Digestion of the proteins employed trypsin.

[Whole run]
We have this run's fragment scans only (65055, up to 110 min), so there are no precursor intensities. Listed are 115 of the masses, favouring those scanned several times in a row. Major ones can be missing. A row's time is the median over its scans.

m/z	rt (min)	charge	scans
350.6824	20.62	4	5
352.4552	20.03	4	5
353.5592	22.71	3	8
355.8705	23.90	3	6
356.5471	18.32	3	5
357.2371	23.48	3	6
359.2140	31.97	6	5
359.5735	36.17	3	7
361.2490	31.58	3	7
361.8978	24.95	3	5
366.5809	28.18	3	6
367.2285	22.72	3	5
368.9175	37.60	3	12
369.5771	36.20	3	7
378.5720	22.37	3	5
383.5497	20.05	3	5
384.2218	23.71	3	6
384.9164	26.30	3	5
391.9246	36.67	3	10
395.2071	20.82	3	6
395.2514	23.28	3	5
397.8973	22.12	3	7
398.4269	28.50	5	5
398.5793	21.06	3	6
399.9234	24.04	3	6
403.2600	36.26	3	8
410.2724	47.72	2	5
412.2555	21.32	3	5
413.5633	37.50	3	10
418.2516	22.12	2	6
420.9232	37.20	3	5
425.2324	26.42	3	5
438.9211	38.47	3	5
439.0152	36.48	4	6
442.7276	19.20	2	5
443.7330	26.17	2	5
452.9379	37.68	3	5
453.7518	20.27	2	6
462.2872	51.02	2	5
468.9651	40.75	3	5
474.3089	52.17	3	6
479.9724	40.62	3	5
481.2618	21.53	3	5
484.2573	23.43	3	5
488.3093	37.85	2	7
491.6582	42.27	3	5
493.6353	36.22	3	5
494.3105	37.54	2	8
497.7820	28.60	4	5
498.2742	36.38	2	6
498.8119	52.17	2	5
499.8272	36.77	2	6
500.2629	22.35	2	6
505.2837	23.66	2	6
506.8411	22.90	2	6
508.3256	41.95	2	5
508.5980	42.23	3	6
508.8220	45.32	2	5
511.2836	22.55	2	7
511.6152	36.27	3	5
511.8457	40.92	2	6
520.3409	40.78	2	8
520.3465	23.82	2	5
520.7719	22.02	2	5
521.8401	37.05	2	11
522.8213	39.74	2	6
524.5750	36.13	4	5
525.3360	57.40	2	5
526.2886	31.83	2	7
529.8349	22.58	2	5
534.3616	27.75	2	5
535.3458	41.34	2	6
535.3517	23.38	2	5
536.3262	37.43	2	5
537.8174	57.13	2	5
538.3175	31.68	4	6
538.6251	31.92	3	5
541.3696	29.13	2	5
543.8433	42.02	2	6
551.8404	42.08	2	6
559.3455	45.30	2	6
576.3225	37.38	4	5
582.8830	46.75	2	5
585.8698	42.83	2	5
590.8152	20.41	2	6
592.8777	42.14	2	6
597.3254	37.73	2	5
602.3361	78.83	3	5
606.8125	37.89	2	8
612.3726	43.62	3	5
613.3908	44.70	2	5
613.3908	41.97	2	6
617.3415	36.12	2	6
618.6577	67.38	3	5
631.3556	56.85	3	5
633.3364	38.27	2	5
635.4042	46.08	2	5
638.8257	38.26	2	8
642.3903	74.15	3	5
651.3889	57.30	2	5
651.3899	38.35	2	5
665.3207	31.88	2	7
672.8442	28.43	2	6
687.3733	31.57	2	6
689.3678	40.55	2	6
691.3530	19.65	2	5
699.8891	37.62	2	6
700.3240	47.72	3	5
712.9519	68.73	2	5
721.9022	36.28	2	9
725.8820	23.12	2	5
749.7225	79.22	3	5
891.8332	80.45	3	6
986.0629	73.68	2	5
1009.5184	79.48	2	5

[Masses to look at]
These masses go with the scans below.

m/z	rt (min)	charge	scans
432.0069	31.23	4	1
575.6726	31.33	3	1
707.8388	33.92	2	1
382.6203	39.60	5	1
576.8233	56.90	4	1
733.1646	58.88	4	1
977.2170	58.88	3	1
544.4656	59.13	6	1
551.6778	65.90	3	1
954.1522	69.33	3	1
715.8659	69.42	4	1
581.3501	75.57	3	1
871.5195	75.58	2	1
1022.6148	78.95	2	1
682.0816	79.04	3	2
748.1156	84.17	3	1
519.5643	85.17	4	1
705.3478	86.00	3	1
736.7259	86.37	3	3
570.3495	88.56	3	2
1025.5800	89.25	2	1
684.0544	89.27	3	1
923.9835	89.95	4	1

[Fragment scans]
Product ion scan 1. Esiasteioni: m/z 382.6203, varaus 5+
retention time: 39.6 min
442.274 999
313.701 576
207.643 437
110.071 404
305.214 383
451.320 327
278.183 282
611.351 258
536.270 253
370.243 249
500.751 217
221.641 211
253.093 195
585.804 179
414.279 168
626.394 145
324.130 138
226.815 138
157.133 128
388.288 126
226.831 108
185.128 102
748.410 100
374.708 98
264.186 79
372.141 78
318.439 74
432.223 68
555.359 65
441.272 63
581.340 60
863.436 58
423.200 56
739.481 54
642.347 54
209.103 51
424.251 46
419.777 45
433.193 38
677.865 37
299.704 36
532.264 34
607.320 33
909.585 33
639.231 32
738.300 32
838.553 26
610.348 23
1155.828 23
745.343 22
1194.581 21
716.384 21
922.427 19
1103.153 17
Hits:
#1 [TMTpro]-HIALVAHDHC[Carbamidomethyl]K[TMTpro], probability 0.99
Annotation:
mz,ion
442.274,b1+
313.701,b3++
110.071,imm H
305.214,whole tag
451.320,y1+
278.183,b2++
611.351,y2+
536.270,y6++
370.243,b4++
500.751,y5++
221.641,b1++
253.093,internal HD
585.804,y7++
414.279,a1+
626.394,b3+
324.130,internal AHD
157.133,internal IA-CO
185.128,internal IA
748.410,y3+
374.708,y3++
432.223,y4++
555.359,b2+
581.340,b8++
863.436,y4+
423.200,internal VAHD
739.481,b4+
642.347,y8++
209.103,internal AH
419.777,b5++
677.865,y9++
909.585,b6+
838.553,b5+

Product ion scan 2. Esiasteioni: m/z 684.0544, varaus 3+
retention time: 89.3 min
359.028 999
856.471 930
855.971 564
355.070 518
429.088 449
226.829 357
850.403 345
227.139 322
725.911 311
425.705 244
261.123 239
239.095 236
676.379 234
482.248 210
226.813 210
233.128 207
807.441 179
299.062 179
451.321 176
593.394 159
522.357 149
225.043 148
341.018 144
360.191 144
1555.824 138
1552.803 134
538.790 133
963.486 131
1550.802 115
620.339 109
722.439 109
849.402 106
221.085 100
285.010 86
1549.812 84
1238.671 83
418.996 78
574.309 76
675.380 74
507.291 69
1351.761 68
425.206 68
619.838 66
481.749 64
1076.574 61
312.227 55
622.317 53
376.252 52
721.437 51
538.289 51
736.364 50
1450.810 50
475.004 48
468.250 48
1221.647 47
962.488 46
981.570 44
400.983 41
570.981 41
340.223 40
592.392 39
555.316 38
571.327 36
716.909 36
Hits:
#1 [Acetyl]-ALIPYVIEQTSK[TMTpro]GER, probability 0.99
Annotation:
mz,ion
856.471,y12++ isotope
855.971,y12++
227.139,b2+
725.911,y10++
676.379,y9++
807.441,y11++
360.191,internal PYV
1238.671,y8+
1351.761,y9+
619.838,y8++
312.227,a3+
1450.810,y10+
1221.647,y8-NH3+
981.570,y6+
570.981,y12+++
340.223,b3+
555.316,y7++
716.909,y10-H2O++

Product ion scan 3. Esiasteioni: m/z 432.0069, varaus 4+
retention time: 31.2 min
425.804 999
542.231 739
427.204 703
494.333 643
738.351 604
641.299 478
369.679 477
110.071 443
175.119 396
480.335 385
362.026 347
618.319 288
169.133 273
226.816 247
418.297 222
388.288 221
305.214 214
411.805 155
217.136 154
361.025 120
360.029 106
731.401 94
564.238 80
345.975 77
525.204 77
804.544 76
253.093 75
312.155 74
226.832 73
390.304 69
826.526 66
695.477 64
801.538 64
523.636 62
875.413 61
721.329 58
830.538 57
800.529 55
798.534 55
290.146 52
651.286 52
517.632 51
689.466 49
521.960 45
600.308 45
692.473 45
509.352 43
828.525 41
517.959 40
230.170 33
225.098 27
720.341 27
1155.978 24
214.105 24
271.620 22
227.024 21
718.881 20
Hits:
#1 [TMTpro]-LK[TMTpro]HPVDHDR, probability 0.99
Annotation:
mz,ion
425.804,b2++
542.231,y4+
427.204,y3+
494.333,b3++
738.351,y6+
641.299,y5+
369.679,y6++
110.071,imm H
175.119,y1+
418.297,b1+
305.214,whole tag
564.238,internal PVDHD
525.204,y4-NH3+
253.093,internal DH
312.155,internal PVD
390.304,a1+
875.413,y7+
721.329,y6-NH3+
290.146,y2+
517.632,b8+++
225.098,internal DH-CO
720.341,y6-H2O+
214.105,y3++
271.620,y4++

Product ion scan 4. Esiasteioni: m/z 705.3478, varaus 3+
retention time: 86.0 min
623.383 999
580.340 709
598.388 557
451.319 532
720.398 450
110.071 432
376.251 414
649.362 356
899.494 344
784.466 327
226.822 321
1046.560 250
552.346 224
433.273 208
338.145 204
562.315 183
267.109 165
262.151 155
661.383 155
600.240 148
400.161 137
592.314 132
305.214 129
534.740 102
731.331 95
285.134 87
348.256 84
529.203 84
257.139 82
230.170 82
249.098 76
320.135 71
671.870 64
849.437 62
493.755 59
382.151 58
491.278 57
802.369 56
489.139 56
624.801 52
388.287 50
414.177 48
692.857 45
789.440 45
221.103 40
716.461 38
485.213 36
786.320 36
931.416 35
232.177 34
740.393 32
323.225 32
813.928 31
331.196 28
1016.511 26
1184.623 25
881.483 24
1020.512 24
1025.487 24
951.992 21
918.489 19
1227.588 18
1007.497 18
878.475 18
Hits:
#1 [TMTpro]-AGFC[Trioxidation]AEHFDWFK[TMTpro], probability 0.90
Annotation:
mz,ion
580.340,b3+
598.388,y2+
451.319,y1+
110.071,imm H
376.251,b1+
899.494,y4+
784.466,y3+
1046.560,y5+
552.346,a3+
433.273,b2+
338.145,internal AEH
267.109,internal EH
400.161,internal HFD
592.314,y6++
305.214,whole tag
534.740,b7++
731.331,b4+
285.134,internal HF
348.256,a1+
529.203,internal EHFD
257.139,internal HF-CO
249.098,internal EH-H2O
320.135,internal AEH-H2O
802.369,b5+
489.139,internal C[Trioxidation]AEH
414.177,internal EHF
485.213,internal AEHF
931.416,b6+
881.483,y4-H2O+

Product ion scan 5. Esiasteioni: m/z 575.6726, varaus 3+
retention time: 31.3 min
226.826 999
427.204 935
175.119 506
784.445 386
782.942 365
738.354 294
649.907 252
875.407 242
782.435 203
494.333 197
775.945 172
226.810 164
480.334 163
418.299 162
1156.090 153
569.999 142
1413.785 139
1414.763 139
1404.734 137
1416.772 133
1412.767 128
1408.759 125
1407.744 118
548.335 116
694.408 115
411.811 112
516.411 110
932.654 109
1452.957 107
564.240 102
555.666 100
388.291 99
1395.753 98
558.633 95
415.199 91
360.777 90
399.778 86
Same neutral mass as scan 3, at another charge and at about the same time. Shared peaks include scan 3's b1+, b3++, y1+, y3+, y6+ and y7+.
Hits:
#1 [TMTpro]-LK[TMTpro]HPVDHDR, probability 0.98
Annotation:
mz,ion
427.204,y3+
175.119,y1+
738.354,y6+
649.907,b6++
875.407,y7+
494.333,b3++
775.945,b8++
418.299,b1+
569.999,precursor-NH3+++
564.240,internal PVDHD

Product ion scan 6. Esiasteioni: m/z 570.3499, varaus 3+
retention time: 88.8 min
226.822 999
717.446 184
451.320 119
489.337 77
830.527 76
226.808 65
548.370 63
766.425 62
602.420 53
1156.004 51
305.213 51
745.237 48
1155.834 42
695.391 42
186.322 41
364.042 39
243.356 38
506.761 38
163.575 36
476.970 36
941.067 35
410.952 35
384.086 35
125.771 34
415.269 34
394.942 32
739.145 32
Hits:
#1 [TMTpro]-ALLDILADEK[TMTpro], probability 0.99
Annotation:
mz,ion
717.446,b4+
451.320,y1+
489.337,b2+
830.527,b5+
766.425,y4+
602.420,b3+
305.213,whole tag
695.391,y3+

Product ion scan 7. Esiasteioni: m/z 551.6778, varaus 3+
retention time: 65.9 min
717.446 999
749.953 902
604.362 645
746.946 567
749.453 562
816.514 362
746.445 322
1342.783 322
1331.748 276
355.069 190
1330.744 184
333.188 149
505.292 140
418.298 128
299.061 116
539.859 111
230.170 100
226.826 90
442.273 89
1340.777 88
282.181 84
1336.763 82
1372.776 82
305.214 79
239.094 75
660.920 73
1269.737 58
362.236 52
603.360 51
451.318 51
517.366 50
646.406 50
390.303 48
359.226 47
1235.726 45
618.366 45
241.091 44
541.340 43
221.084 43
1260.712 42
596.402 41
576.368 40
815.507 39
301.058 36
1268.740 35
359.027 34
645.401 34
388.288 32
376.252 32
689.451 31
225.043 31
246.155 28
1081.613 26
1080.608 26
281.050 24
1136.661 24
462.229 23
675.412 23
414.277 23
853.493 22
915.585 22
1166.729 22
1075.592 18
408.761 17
Hits:
#1 [TMTpro]-IVEK[TMTpro]LESAR, probability 0.90
Annotation:
mz,ion
333.188,y3+
418.298,b1+
539.859,b4++
305.214,whole tag
660.920,b6++
517.366,b2+
646.406,b3+
390.303,a1+
1235.726,y8+
618.366,y8++
596.402,b5++
246.155,y2+
1136.661,y7+
462.229,y4+

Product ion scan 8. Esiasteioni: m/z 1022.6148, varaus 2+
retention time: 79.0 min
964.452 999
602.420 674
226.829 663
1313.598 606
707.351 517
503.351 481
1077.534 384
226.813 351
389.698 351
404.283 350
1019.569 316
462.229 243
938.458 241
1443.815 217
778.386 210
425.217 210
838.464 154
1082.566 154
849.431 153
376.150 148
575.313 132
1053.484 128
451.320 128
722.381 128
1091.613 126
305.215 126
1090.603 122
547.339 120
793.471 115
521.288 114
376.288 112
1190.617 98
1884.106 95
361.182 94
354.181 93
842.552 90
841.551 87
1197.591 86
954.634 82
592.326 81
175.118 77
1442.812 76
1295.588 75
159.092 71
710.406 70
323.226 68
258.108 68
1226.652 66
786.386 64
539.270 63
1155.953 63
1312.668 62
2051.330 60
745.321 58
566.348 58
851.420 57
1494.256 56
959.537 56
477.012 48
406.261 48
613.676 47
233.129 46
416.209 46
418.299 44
Hits:
#1 [TMTpro]-VVVPAAIAPEINDK[TMTpro], probability 0.99
Annotation:
mz,ion
602.420,b3+
503.351,b2+
404.283,b1+
1019.569,y6+
451.320,y1+
1091.613,y7+ isotope
305.215,whole tag
1090.603,y7+
793.471,y4+
376.288,a1+
842.552,b6+ isotope
841.551,b6+
954.634,b7+
1442.812,y11+
566.348,y2+

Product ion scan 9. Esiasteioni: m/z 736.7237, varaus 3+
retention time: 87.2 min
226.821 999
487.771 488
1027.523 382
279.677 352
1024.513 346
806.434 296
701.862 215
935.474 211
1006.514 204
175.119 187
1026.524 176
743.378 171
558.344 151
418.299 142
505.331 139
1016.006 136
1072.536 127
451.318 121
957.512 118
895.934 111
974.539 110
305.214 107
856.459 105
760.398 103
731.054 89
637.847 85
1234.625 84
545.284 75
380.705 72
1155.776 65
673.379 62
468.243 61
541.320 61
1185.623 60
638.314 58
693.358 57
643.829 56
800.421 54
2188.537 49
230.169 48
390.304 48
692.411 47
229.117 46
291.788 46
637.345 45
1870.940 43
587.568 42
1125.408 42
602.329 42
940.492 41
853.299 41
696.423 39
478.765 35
Hits:
#1 [TMTpro]-ISWDEALDTISDNLRR, probability 0.99
Annotation:
mz,ion
487.771,y8++
279.677,y4++
806.434,b4+
701.862,y12++
935.474,b5+
1006.514,b6+
175.119,y1+
743.378,y6-NH3+
558.344,y4+
418.299,b1+
505.331,b2+
1072.536,y9-NH3+
957.512,y8-NH3+
895.934,y15++
974.539,y8+
305.214,whole tag
856.459,y7-NH3+
760.398,y6+
731.054,precursor-NH3+++
1234.625,b8+
545.284,y9++
380.705,y6++
673.379,y5+
541.320,y4-NH3+
1185.623,y10-NH3+
693.358,y12-NH3++
390.304,a1+
229.117,internal LD
637.345,y11++
478.765,y8-H2O++

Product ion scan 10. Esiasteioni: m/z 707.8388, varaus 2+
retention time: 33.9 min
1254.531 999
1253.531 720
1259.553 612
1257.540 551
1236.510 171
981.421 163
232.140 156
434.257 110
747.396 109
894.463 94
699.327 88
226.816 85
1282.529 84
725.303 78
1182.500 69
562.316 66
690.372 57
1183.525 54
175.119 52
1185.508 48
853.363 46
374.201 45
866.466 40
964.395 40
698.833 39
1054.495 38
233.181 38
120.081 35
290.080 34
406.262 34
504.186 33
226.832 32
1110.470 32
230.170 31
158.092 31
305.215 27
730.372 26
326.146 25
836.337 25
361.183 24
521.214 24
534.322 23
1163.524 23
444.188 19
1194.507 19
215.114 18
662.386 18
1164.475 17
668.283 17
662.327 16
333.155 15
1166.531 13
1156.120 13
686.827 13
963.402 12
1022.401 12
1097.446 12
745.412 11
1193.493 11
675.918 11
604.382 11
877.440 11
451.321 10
Hits:
#1 [TMTpro]-EQQGFC[Carbamidomethyl]EGR, probability 0.99
Annotation:
mz,ion
981.421,y8+
232.140,y2+
434.257,b1+
747.396,b4+
894.463,b5+
699.327,precursor-NH3++
725.303,y6+
562.316,b2+
690.372,b3+
175.119,y1+
853.363,y7+
866.466,a5+
964.395,y8-NH3+
698.833,precursor-H2O++
1054.495,b6+
120.081,imm F
406.262,a1+
504.186,y4-NH3+
158.092,y1-NH3+
305.215,whole tag
730.372,b4-NH3+
836.337,y7-NH3+
361.183,y3+
521.214,y4+
534.322,a2+
215.114,y2-NH3+
668.283,y5+
333.155,internal QGF
963.402,y8-H2O+
877.440,b5-NH3+

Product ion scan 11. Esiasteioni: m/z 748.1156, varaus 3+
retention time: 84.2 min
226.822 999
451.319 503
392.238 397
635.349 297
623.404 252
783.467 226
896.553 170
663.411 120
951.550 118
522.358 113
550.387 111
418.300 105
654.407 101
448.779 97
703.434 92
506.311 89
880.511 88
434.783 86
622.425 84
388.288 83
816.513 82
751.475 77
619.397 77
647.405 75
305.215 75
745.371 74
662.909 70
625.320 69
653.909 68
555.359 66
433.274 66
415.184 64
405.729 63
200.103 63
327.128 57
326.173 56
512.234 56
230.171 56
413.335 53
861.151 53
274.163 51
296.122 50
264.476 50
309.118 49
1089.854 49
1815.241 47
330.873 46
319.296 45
Hits:
#1 [TMTpro]-LHLDIPLDGELVTAK[TMTpro], probability 0.98
Annotation:
mz,ion
451.319,y1+
392.238,b4++
623.404,y3+
783.467,b4+
896.553,b5+
522.358,y2+
418.300,b1+
448.779,b5++
305.215,whole tag
625.320,internal PLDGEL
555.359,b2+
415.184,internal LDGE
326.173,internal DIP
512.234,internal PLDGE

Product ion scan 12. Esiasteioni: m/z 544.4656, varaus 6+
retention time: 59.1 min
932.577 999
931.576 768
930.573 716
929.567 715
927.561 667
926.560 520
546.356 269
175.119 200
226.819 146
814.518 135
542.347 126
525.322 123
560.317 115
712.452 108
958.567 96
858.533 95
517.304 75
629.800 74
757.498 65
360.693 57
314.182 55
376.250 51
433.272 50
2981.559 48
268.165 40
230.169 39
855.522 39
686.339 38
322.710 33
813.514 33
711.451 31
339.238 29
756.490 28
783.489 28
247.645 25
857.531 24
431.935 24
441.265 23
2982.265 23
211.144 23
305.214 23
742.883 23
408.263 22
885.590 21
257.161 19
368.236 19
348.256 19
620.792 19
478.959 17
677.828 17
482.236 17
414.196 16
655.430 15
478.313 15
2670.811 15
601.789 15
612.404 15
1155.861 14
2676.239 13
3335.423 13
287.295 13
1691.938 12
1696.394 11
Hits:
#1 [TMTpro]-K[TMTpro]FAQTHIDEVIIGHTNEPEYRR, probability 0.90
Annotation:
mz,ion
175.119,y1+
542.347,b4++
560.317,b9+++
517.304,b8+++
629.800,y10++
360.693,y5++
686.339,y11++
247.645,y3++
441.265,b6+++
305.214,whole tag
742.883,y12++
620.792,y10-H2O++
478.959,b7+++
677.828,y11-NH3++
482.236,y7++
478.313,b3++
Probable second peptide in the scan: [TMTpro]-AGIPLGVR, 2+, precursor 543.85. Ions: b2+ 433.272, b3+ 546.356, y7+ 711.451, b5+ 756.490, b6+ 813.514

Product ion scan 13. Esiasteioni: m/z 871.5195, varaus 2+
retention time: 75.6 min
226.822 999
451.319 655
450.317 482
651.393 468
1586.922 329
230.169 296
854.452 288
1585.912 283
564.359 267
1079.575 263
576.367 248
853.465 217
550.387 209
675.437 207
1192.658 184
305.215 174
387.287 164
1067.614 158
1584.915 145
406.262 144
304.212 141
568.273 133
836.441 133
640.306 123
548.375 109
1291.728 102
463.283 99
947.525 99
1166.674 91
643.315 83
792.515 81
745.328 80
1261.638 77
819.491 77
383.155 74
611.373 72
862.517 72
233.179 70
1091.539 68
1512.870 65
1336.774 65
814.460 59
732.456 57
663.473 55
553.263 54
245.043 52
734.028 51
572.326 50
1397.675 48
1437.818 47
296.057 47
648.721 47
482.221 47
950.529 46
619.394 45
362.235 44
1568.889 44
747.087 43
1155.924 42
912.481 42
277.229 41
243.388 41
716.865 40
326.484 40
Hits:
#1 [TMTpro]-TGLVGSMEIVK[TMTpro], probability 0.99
Annotation:
mz,ion
451.319,y1+
1079.575,b8+
576.367,b3+
550.387,y2+
675.437,b4+
1192.658,b9+
305.215,whole tag
1067.614,y7+
406.262,b1+
548.375,a3+
1291.728,b10+
463.283,b2+
1166.674,y8+
792.515,y4+
819.491,b6+
862.517,precursor-H2O++
1336.774,y10+
732.456,b5+
663.473,y3+
950.529,b7+

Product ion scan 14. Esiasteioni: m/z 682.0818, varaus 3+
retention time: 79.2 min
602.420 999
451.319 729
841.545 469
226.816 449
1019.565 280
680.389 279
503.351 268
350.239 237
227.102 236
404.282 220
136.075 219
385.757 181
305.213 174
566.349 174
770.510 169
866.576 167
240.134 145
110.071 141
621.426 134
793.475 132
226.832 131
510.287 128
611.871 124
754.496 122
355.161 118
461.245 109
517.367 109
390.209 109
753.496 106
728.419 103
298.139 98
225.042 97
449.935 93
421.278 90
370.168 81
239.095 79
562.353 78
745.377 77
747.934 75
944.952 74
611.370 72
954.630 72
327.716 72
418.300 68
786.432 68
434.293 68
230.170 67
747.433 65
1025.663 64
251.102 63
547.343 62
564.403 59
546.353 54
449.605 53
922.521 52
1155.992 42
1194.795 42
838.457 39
The same neutral mass as scan 8, at another charge and at about the same time. Shared peaks include that scan's b2+, b3+, b6+, b7+, y1+, y2+, y4+ and y6+.
Hits:
#1 [TMTpro]-VVVPAAIAPEINDK[TMTpro], probability 0.99
Annotation:
mz,ion
602.420,b3+
451.319,y1+
841.545,b6+
1019.565,y6+
680.389,y3+
503.351,b2+
227.102,internal PE
404.282,b1+
305.213,whole tag
566.349,y2+
770.510,b5+
240.134,internal PAA
793.475,y4+
510.287,y6++
298.139,internal APE
954.630,b7+
434.293,y1-NH3+
1025.663,b8+
922.521,y5+

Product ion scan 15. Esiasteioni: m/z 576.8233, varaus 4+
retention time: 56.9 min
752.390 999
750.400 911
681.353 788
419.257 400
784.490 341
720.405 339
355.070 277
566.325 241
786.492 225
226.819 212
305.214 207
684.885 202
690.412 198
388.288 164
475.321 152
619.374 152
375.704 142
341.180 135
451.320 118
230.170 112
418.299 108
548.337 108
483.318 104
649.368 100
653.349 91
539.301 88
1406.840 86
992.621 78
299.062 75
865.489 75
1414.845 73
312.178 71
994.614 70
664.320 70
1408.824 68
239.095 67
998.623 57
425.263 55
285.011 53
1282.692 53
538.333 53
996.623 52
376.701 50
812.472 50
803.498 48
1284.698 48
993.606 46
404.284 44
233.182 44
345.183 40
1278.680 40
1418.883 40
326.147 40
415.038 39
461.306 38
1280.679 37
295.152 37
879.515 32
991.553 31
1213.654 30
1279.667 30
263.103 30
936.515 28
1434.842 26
Hits:
#1 [TMTpro]-NFDALAAK[TMTpro]DPNNIHR, probability 0.99
Annotation:
mz,ion
752.390,b4+
750.400,y6+
681.353,b3+
419.257,b1+
720.405,y10++
566.325,b2+
305.214,whole tag
684.885,y9++
690.412,internal AAK[TMTpro]D
619.374,internal AK[TMTpro]D
375.704,y6++
548.337,internal K[TMTpro]D
649.368,y8++
653.349,y5+
539.301,y4+
312.178,y2+
664.320,b3-NH3+
425.263,y3+
538.333,a2+
812.472,y12++
326.147,internal PNN
295.152,y2-NH3+
263.103,internal FD
936.515,b6+

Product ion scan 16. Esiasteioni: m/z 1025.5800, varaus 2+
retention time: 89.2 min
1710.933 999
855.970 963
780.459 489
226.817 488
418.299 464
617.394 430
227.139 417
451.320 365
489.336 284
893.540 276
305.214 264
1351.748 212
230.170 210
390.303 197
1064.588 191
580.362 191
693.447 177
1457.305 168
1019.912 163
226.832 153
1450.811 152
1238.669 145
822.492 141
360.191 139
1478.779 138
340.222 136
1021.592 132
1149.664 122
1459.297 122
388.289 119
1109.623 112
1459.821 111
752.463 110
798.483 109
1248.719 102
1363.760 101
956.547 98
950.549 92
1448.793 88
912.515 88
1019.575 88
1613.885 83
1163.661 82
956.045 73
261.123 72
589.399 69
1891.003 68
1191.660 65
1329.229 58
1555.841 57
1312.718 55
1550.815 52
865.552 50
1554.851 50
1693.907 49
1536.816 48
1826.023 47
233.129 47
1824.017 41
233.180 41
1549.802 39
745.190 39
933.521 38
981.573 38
The same neutral mass as scan 2, in a different charge state and at about the same time. The peaks in common include that scan's b2+, b3+, y6+, y8+, y9+, y10+ and y12++.
Hits:
#1 [Acetyl]-ALIPYVIEQTSK[TMTpro]GER, probability 0.99
Annotation:
mz,ion
1710.933,y12+
855.970,y12++
227.139,b2+
305.214,whole tag
1351.748,y9+
1450.811,y10+
1238.669,y8+
360.191,internal PYV
340.222,b3+
1109.623,y7+
912.515,y13++
1613.885,y11+
1693.907,y12-NH3+
1824.017,y13+
981.573,y6+

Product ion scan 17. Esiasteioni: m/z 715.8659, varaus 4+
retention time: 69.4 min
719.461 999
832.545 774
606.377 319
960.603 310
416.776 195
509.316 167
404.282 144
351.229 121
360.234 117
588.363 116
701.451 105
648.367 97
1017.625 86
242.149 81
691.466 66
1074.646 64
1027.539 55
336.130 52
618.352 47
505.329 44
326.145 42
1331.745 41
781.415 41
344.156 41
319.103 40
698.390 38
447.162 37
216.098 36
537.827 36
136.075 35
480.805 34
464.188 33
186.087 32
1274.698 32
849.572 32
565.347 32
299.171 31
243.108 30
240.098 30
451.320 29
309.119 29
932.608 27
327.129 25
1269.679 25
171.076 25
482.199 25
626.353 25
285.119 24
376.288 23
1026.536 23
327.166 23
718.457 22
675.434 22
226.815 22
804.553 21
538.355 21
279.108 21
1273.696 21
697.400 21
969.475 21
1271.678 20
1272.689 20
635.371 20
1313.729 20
Hits:
#1 [TMTpro]-QGGAYMGYNGPLSASVYTSNSK[TMTpro], probability 0.60
#2 something unlisted, probability 0.40
Annotation:
mz,ion
618.352,b4+
781.415,b5+
136.075,imm Y
451.320,y1+
538.355,y2+
969.475,b7+
635.371,y3-NH3+

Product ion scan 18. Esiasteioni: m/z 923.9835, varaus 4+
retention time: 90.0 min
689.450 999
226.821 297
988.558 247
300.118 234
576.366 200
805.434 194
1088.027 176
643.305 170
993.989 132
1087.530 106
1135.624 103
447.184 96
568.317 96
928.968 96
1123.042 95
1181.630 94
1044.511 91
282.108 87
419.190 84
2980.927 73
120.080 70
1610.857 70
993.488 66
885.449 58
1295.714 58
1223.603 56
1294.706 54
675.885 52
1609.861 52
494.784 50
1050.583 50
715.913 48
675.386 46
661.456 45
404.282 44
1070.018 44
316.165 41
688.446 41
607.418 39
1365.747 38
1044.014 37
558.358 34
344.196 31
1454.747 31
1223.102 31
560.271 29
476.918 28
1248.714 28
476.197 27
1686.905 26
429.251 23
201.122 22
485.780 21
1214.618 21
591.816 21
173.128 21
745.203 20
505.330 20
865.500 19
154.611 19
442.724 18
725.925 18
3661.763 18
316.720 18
Hits:
#1 [TMTpro]-VTAIPSDFITVASTESC[Carbamidomethyl]PFAIMANEEK[TMTpro]R, probability 0.99
Annotation:
mz,ion
689.450,b4+
988.558,b7+
300.118,internal PSD
576.366,b3+
805.434,y11++
1088.027,y16++ isotope
993.989,y14++ isotope
1087.530,y16++
1135.624,b8+
447.184,internal PSDF
928.968,y13++
1123.042,y17++
1181.630,y7+
1044.511,y15++ isotope
282.108,internal PSD-H2O
120.080,imm F
1610.857,y11+ isotope
993.488,y14++
885.449,y12++
1295.714,y8+ isotope
1223.603,y19++ isotope
1294.706,y8+
1609.861,y11+
1050.583,y6+
661.456,a4+
404.282,b1+
316.165,internal PFA
607.418,y2+
1365.747,y9+
1044.014,y15++
558.358,b3-H2O+
1223.102,y19++
560.271,internal PSDFI
1248.714,b9+
476.197,internal C[Carbamidomethyl]PFA
429.251,internal PFAI
201.122,internal TV
173.128,internal TV-CO
505.330,b2+
865.500,y4+

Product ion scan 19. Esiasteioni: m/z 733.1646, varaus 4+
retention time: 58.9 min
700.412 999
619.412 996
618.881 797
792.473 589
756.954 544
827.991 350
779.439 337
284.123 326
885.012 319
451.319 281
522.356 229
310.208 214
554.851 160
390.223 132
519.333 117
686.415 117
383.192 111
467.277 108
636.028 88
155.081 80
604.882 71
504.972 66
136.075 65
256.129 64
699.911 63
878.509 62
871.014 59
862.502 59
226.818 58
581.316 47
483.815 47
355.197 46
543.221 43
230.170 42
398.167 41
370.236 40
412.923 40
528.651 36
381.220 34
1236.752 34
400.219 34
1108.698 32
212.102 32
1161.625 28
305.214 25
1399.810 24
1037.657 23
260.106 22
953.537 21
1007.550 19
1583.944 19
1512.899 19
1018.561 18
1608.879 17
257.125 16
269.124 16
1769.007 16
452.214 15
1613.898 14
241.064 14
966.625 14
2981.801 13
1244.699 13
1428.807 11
Hits:
#1 [TMTpro]-K[TMTpro]TQAAQYIAANPGEVC[Carbamidomethyl]PAK[TMTpro], probability 0.99
Annotation:
mz,ion
700.412,b7++
619.412,y3+
618.881,b6++
792.473,b9++
756.954,b8++
827.991,b10++
779.439,y4+
284.123,internal PGE
885.012,b11++
451.319,y1+
522.356,y2+
310.208,y3++
554.851,b5++
390.223,y4++
519.333,b4++
383.192,internal PGEV
155.081,internal PG
136.075,imm Y
878.509,y5+
581.316,y8++
483.815,b3++
543.221,internal PGEVC[Carbamidomethyl]
398.167,internal NPGE
1236.752,b6+
1108.698,b5+
212.102,internal NP
1161.625,y8+
305.214,whole tag
1399.810,b7+
1037.657,b4+
260.106,internal VC[Carbamidomethyl]
953.537,b13-NH3++
1007.550,y6+
1583.944,b9+
1512.899,b8+
257.125,internal AAN
269.124,internal NPG
1769.007,b11+
966.625,b3+

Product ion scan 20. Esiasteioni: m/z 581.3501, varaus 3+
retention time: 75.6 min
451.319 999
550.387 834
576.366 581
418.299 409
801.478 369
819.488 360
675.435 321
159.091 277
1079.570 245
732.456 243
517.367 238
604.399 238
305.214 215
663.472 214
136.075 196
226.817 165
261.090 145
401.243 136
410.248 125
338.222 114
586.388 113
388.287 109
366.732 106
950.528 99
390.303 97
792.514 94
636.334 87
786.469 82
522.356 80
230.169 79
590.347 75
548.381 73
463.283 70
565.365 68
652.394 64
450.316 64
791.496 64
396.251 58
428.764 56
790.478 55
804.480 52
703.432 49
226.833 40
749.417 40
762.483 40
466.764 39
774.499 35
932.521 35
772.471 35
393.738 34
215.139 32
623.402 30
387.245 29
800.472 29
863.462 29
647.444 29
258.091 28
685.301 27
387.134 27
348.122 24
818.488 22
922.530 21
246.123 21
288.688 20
The same neutral mass as scan 13, at another charge and at about the same time. Recurring here: scan 13's b5+, b6+, b7+, b8+, y1+, y2+, y3+ and y4+.
Hits:
#1 [TMTpro]-TGLVGSMEIVK[TMTpro], probability 0.99
Annotation:
mz,ion
451.319,y1+
550.387,y2+
576.366,b3+
801.478,b6-H2O+
819.488,b6+
675.435,b4+
1079.570,b8+
732.456,b5+
305.214,whole tag
663.472,y3+
261.090,internal ME
950.528,b7+
792.514,y4+
463.283,b2+
791.496,a6+
774.499,y4-H2O+
932.521,b7-H2O+
647.444,a4+
348.122,internal SME
922.530,a7+

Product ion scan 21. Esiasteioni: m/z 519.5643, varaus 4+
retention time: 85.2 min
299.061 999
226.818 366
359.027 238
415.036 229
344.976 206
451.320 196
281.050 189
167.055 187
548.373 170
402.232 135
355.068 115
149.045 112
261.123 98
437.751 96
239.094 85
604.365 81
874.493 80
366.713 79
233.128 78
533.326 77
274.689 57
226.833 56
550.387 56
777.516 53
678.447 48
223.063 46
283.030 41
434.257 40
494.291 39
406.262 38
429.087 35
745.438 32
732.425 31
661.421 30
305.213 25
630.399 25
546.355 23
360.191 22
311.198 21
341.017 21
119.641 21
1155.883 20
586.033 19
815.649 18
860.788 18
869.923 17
Hits:
#1 [TMTpro]-EVAQAAIALIDQPK[TMTpro], probability 0.99
Annotation:
mz,ion
451.320,y1+
548.373,y2+
604.365,b3+
874.493,b6+
533.326,b2+
274.689,y2++
434.257,b1+
406.262,a1+
732.425,b4+
305.213,whole tag

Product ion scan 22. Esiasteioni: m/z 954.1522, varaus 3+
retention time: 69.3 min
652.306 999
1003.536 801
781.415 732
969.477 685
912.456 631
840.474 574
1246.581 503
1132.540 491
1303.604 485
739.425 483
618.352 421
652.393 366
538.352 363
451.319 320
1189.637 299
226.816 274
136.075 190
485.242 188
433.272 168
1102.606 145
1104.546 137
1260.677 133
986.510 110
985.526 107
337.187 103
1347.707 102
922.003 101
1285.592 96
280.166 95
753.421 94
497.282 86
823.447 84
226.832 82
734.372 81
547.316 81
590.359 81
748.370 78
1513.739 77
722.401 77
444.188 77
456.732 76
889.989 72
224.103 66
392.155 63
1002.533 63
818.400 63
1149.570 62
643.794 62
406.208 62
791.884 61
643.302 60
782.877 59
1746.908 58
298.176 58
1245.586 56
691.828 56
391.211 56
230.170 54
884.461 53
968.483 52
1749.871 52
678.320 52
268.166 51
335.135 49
Hits:
#1 [TMTpro]-QGGAYMGYNGPLSASVYTSNSK[TMTpro], probability 0.99
Annotation:
mz,ion
1003.536,y6+
781.415,b5+
969.477,b7+
912.456,b6+
840.474,y5+
1246.581,b9+
1132.540,b8+
1303.604,b10+
739.425,y4+
618.352,b4+
652.393,y3+
538.352,y2+
451.319,y1+
1189.637,y8+
136.075,imm Y
433.272,b1+
1102.606,y7+
1104.546,a8+
1260.677,y9+
986.510,y6-NH3+
985.526,y6-H2O+
1347.707,y10+
1285.592,b10-H2O+
280.166,internal PLS-H2O
753.421,a5+
823.447,y5-NH3+
547.316,b3+
590.359,a4+
1513.739,b12+
722.401,y4-NH3+
392.155,internal GYNG
298.176,internal PLS
884.461,a6+
268.166,internal GPL
335.135,internal GYN

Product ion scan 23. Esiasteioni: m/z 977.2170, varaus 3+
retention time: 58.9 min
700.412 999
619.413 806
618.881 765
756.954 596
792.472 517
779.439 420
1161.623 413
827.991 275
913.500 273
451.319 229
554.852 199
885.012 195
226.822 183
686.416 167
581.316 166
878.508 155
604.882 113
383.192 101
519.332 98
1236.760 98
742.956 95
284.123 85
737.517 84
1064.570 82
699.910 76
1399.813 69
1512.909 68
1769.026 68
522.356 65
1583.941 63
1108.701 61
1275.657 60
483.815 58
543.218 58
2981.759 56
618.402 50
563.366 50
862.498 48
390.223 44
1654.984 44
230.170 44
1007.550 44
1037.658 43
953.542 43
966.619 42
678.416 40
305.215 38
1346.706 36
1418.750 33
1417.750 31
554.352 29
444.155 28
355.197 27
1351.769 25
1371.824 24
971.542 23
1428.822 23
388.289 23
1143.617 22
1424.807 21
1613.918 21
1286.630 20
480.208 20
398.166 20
The same neutral mass as scan 19, in a different charge state and at about the same time. Shared peaks include scan 19's y2+, y3+, y4+, y4++, y5+, y6+, y8+ and y8++.
Hits:
#1 [TMTpro]-K[TMTpro]TQAAQYIAANPGEVC[Carbamidomethyl]PAK[TMTpro], probability 0.99
Annotation:
mz,ion
700.412,b7++
619.413,y3+
618.881,b6++
756.954,b8++
792.472,b9++
779.439,y4+
1161.623,y8+
827.991,b10++
451.319,y1+
554.852,b5++
885.012,b11++
581.316,y8++
878.508,y5+
383.192,internal PGEV
519.332,b4++
1236.760,b6+
284.123,internal PGE
737.517,b1+
1064.570,y7+
1399.813,b7+
1512.909,b8+
1769.026,b11+
522.356,y2+
1583.941,b9+
1108.701,b5+
1275.657,y9+
483.815,b3++
543.218,internal PGEVC[Carbamidomethyl]
390.223,y4++
1654.984,b10+
1007.550,y6+
1037.658,b4+
953.542,b13-NH3++
966.619,b3+
305.215,whole tag
1346.706,y10+
1418.750,y11+ isotope
1417.750,y11+
1371.824,a7+
971.542,precursor-NH3+++
1143.617,y8-H2O+
398.166,internal NPGE

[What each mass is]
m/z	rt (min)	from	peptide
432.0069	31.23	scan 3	[TMTpro]-LK[TMTpro]HPVDHDR
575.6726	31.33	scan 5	[TMTpro]-LK[TMTpro]HPVDHDR
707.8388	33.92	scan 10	[TMTpro]-EQQGFC[Carbamidomethyl]EGR
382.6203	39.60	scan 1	[TMTpro]-HIALVAHDHC[Carbamidomethyl]K[TMTpro]
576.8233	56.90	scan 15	[TMTpro]-NFDALAAK[TMTpro]DPNNIHR
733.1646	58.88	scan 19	[TMTpro]-K[TMTpro]TQAAQYIAANPGEVC[Carbamidomethyl]PAK[TMTpro]
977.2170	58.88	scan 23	[TMTpro]-K[TMTpro]TQAAQYIAANPGEVC[Carbamidomethyl]PAK[TMTpro]
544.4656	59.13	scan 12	[TMTpro]-K[TMTpro]FAQTHIDEVIIGHTNEPEYRR
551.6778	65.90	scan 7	[TMTpro]-IVEK[TMTpro]LESAR
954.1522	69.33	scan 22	[TMTpro]-QGGAYMGYNGPLSASVYTSNSK[TMTpro]
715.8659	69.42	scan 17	[TMTpro]-QGGAYMGYNGPLSASVYTSNSK[TMTpro] (uncertain)
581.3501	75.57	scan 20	[TMTpro]-TGLVGSMEIVK[TMTpro]
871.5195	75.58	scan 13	[TMTpro]-TGLVGSMEIVK[TMTpro]
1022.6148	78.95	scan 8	[TMTpro]-VVVPAAIAPEINDK[TMTpro]
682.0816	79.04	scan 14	[TMTpro]-VVVPAAIAPEINDK[TMTpro]
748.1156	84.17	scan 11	[TMTpro]-LHLDIPLDGELVTAK[TMTpro]
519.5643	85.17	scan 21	[TMTpro]-EVAQAAIALIDQPK[TMTpro]
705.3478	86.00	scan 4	[TMTpro]-AGFC[Trioxidation]AEHFDWFK[TMTpro]
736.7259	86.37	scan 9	[TMTpro]-ISWDEALDTISDNLRR
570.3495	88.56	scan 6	[TMTpro]-ALLDILADEK[TMTpro]
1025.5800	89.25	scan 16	[Acetyl]-ALIPYVIEQTSK[TMTpro]GER
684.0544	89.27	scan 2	[Acetyl]-ALIPYVIEQTSK[TMTpro]GER
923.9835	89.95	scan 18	[TMTpro]-VTAIPSDFITVASTESC[Carbamidomethyl]PFAIMANEEK[TMTpro]R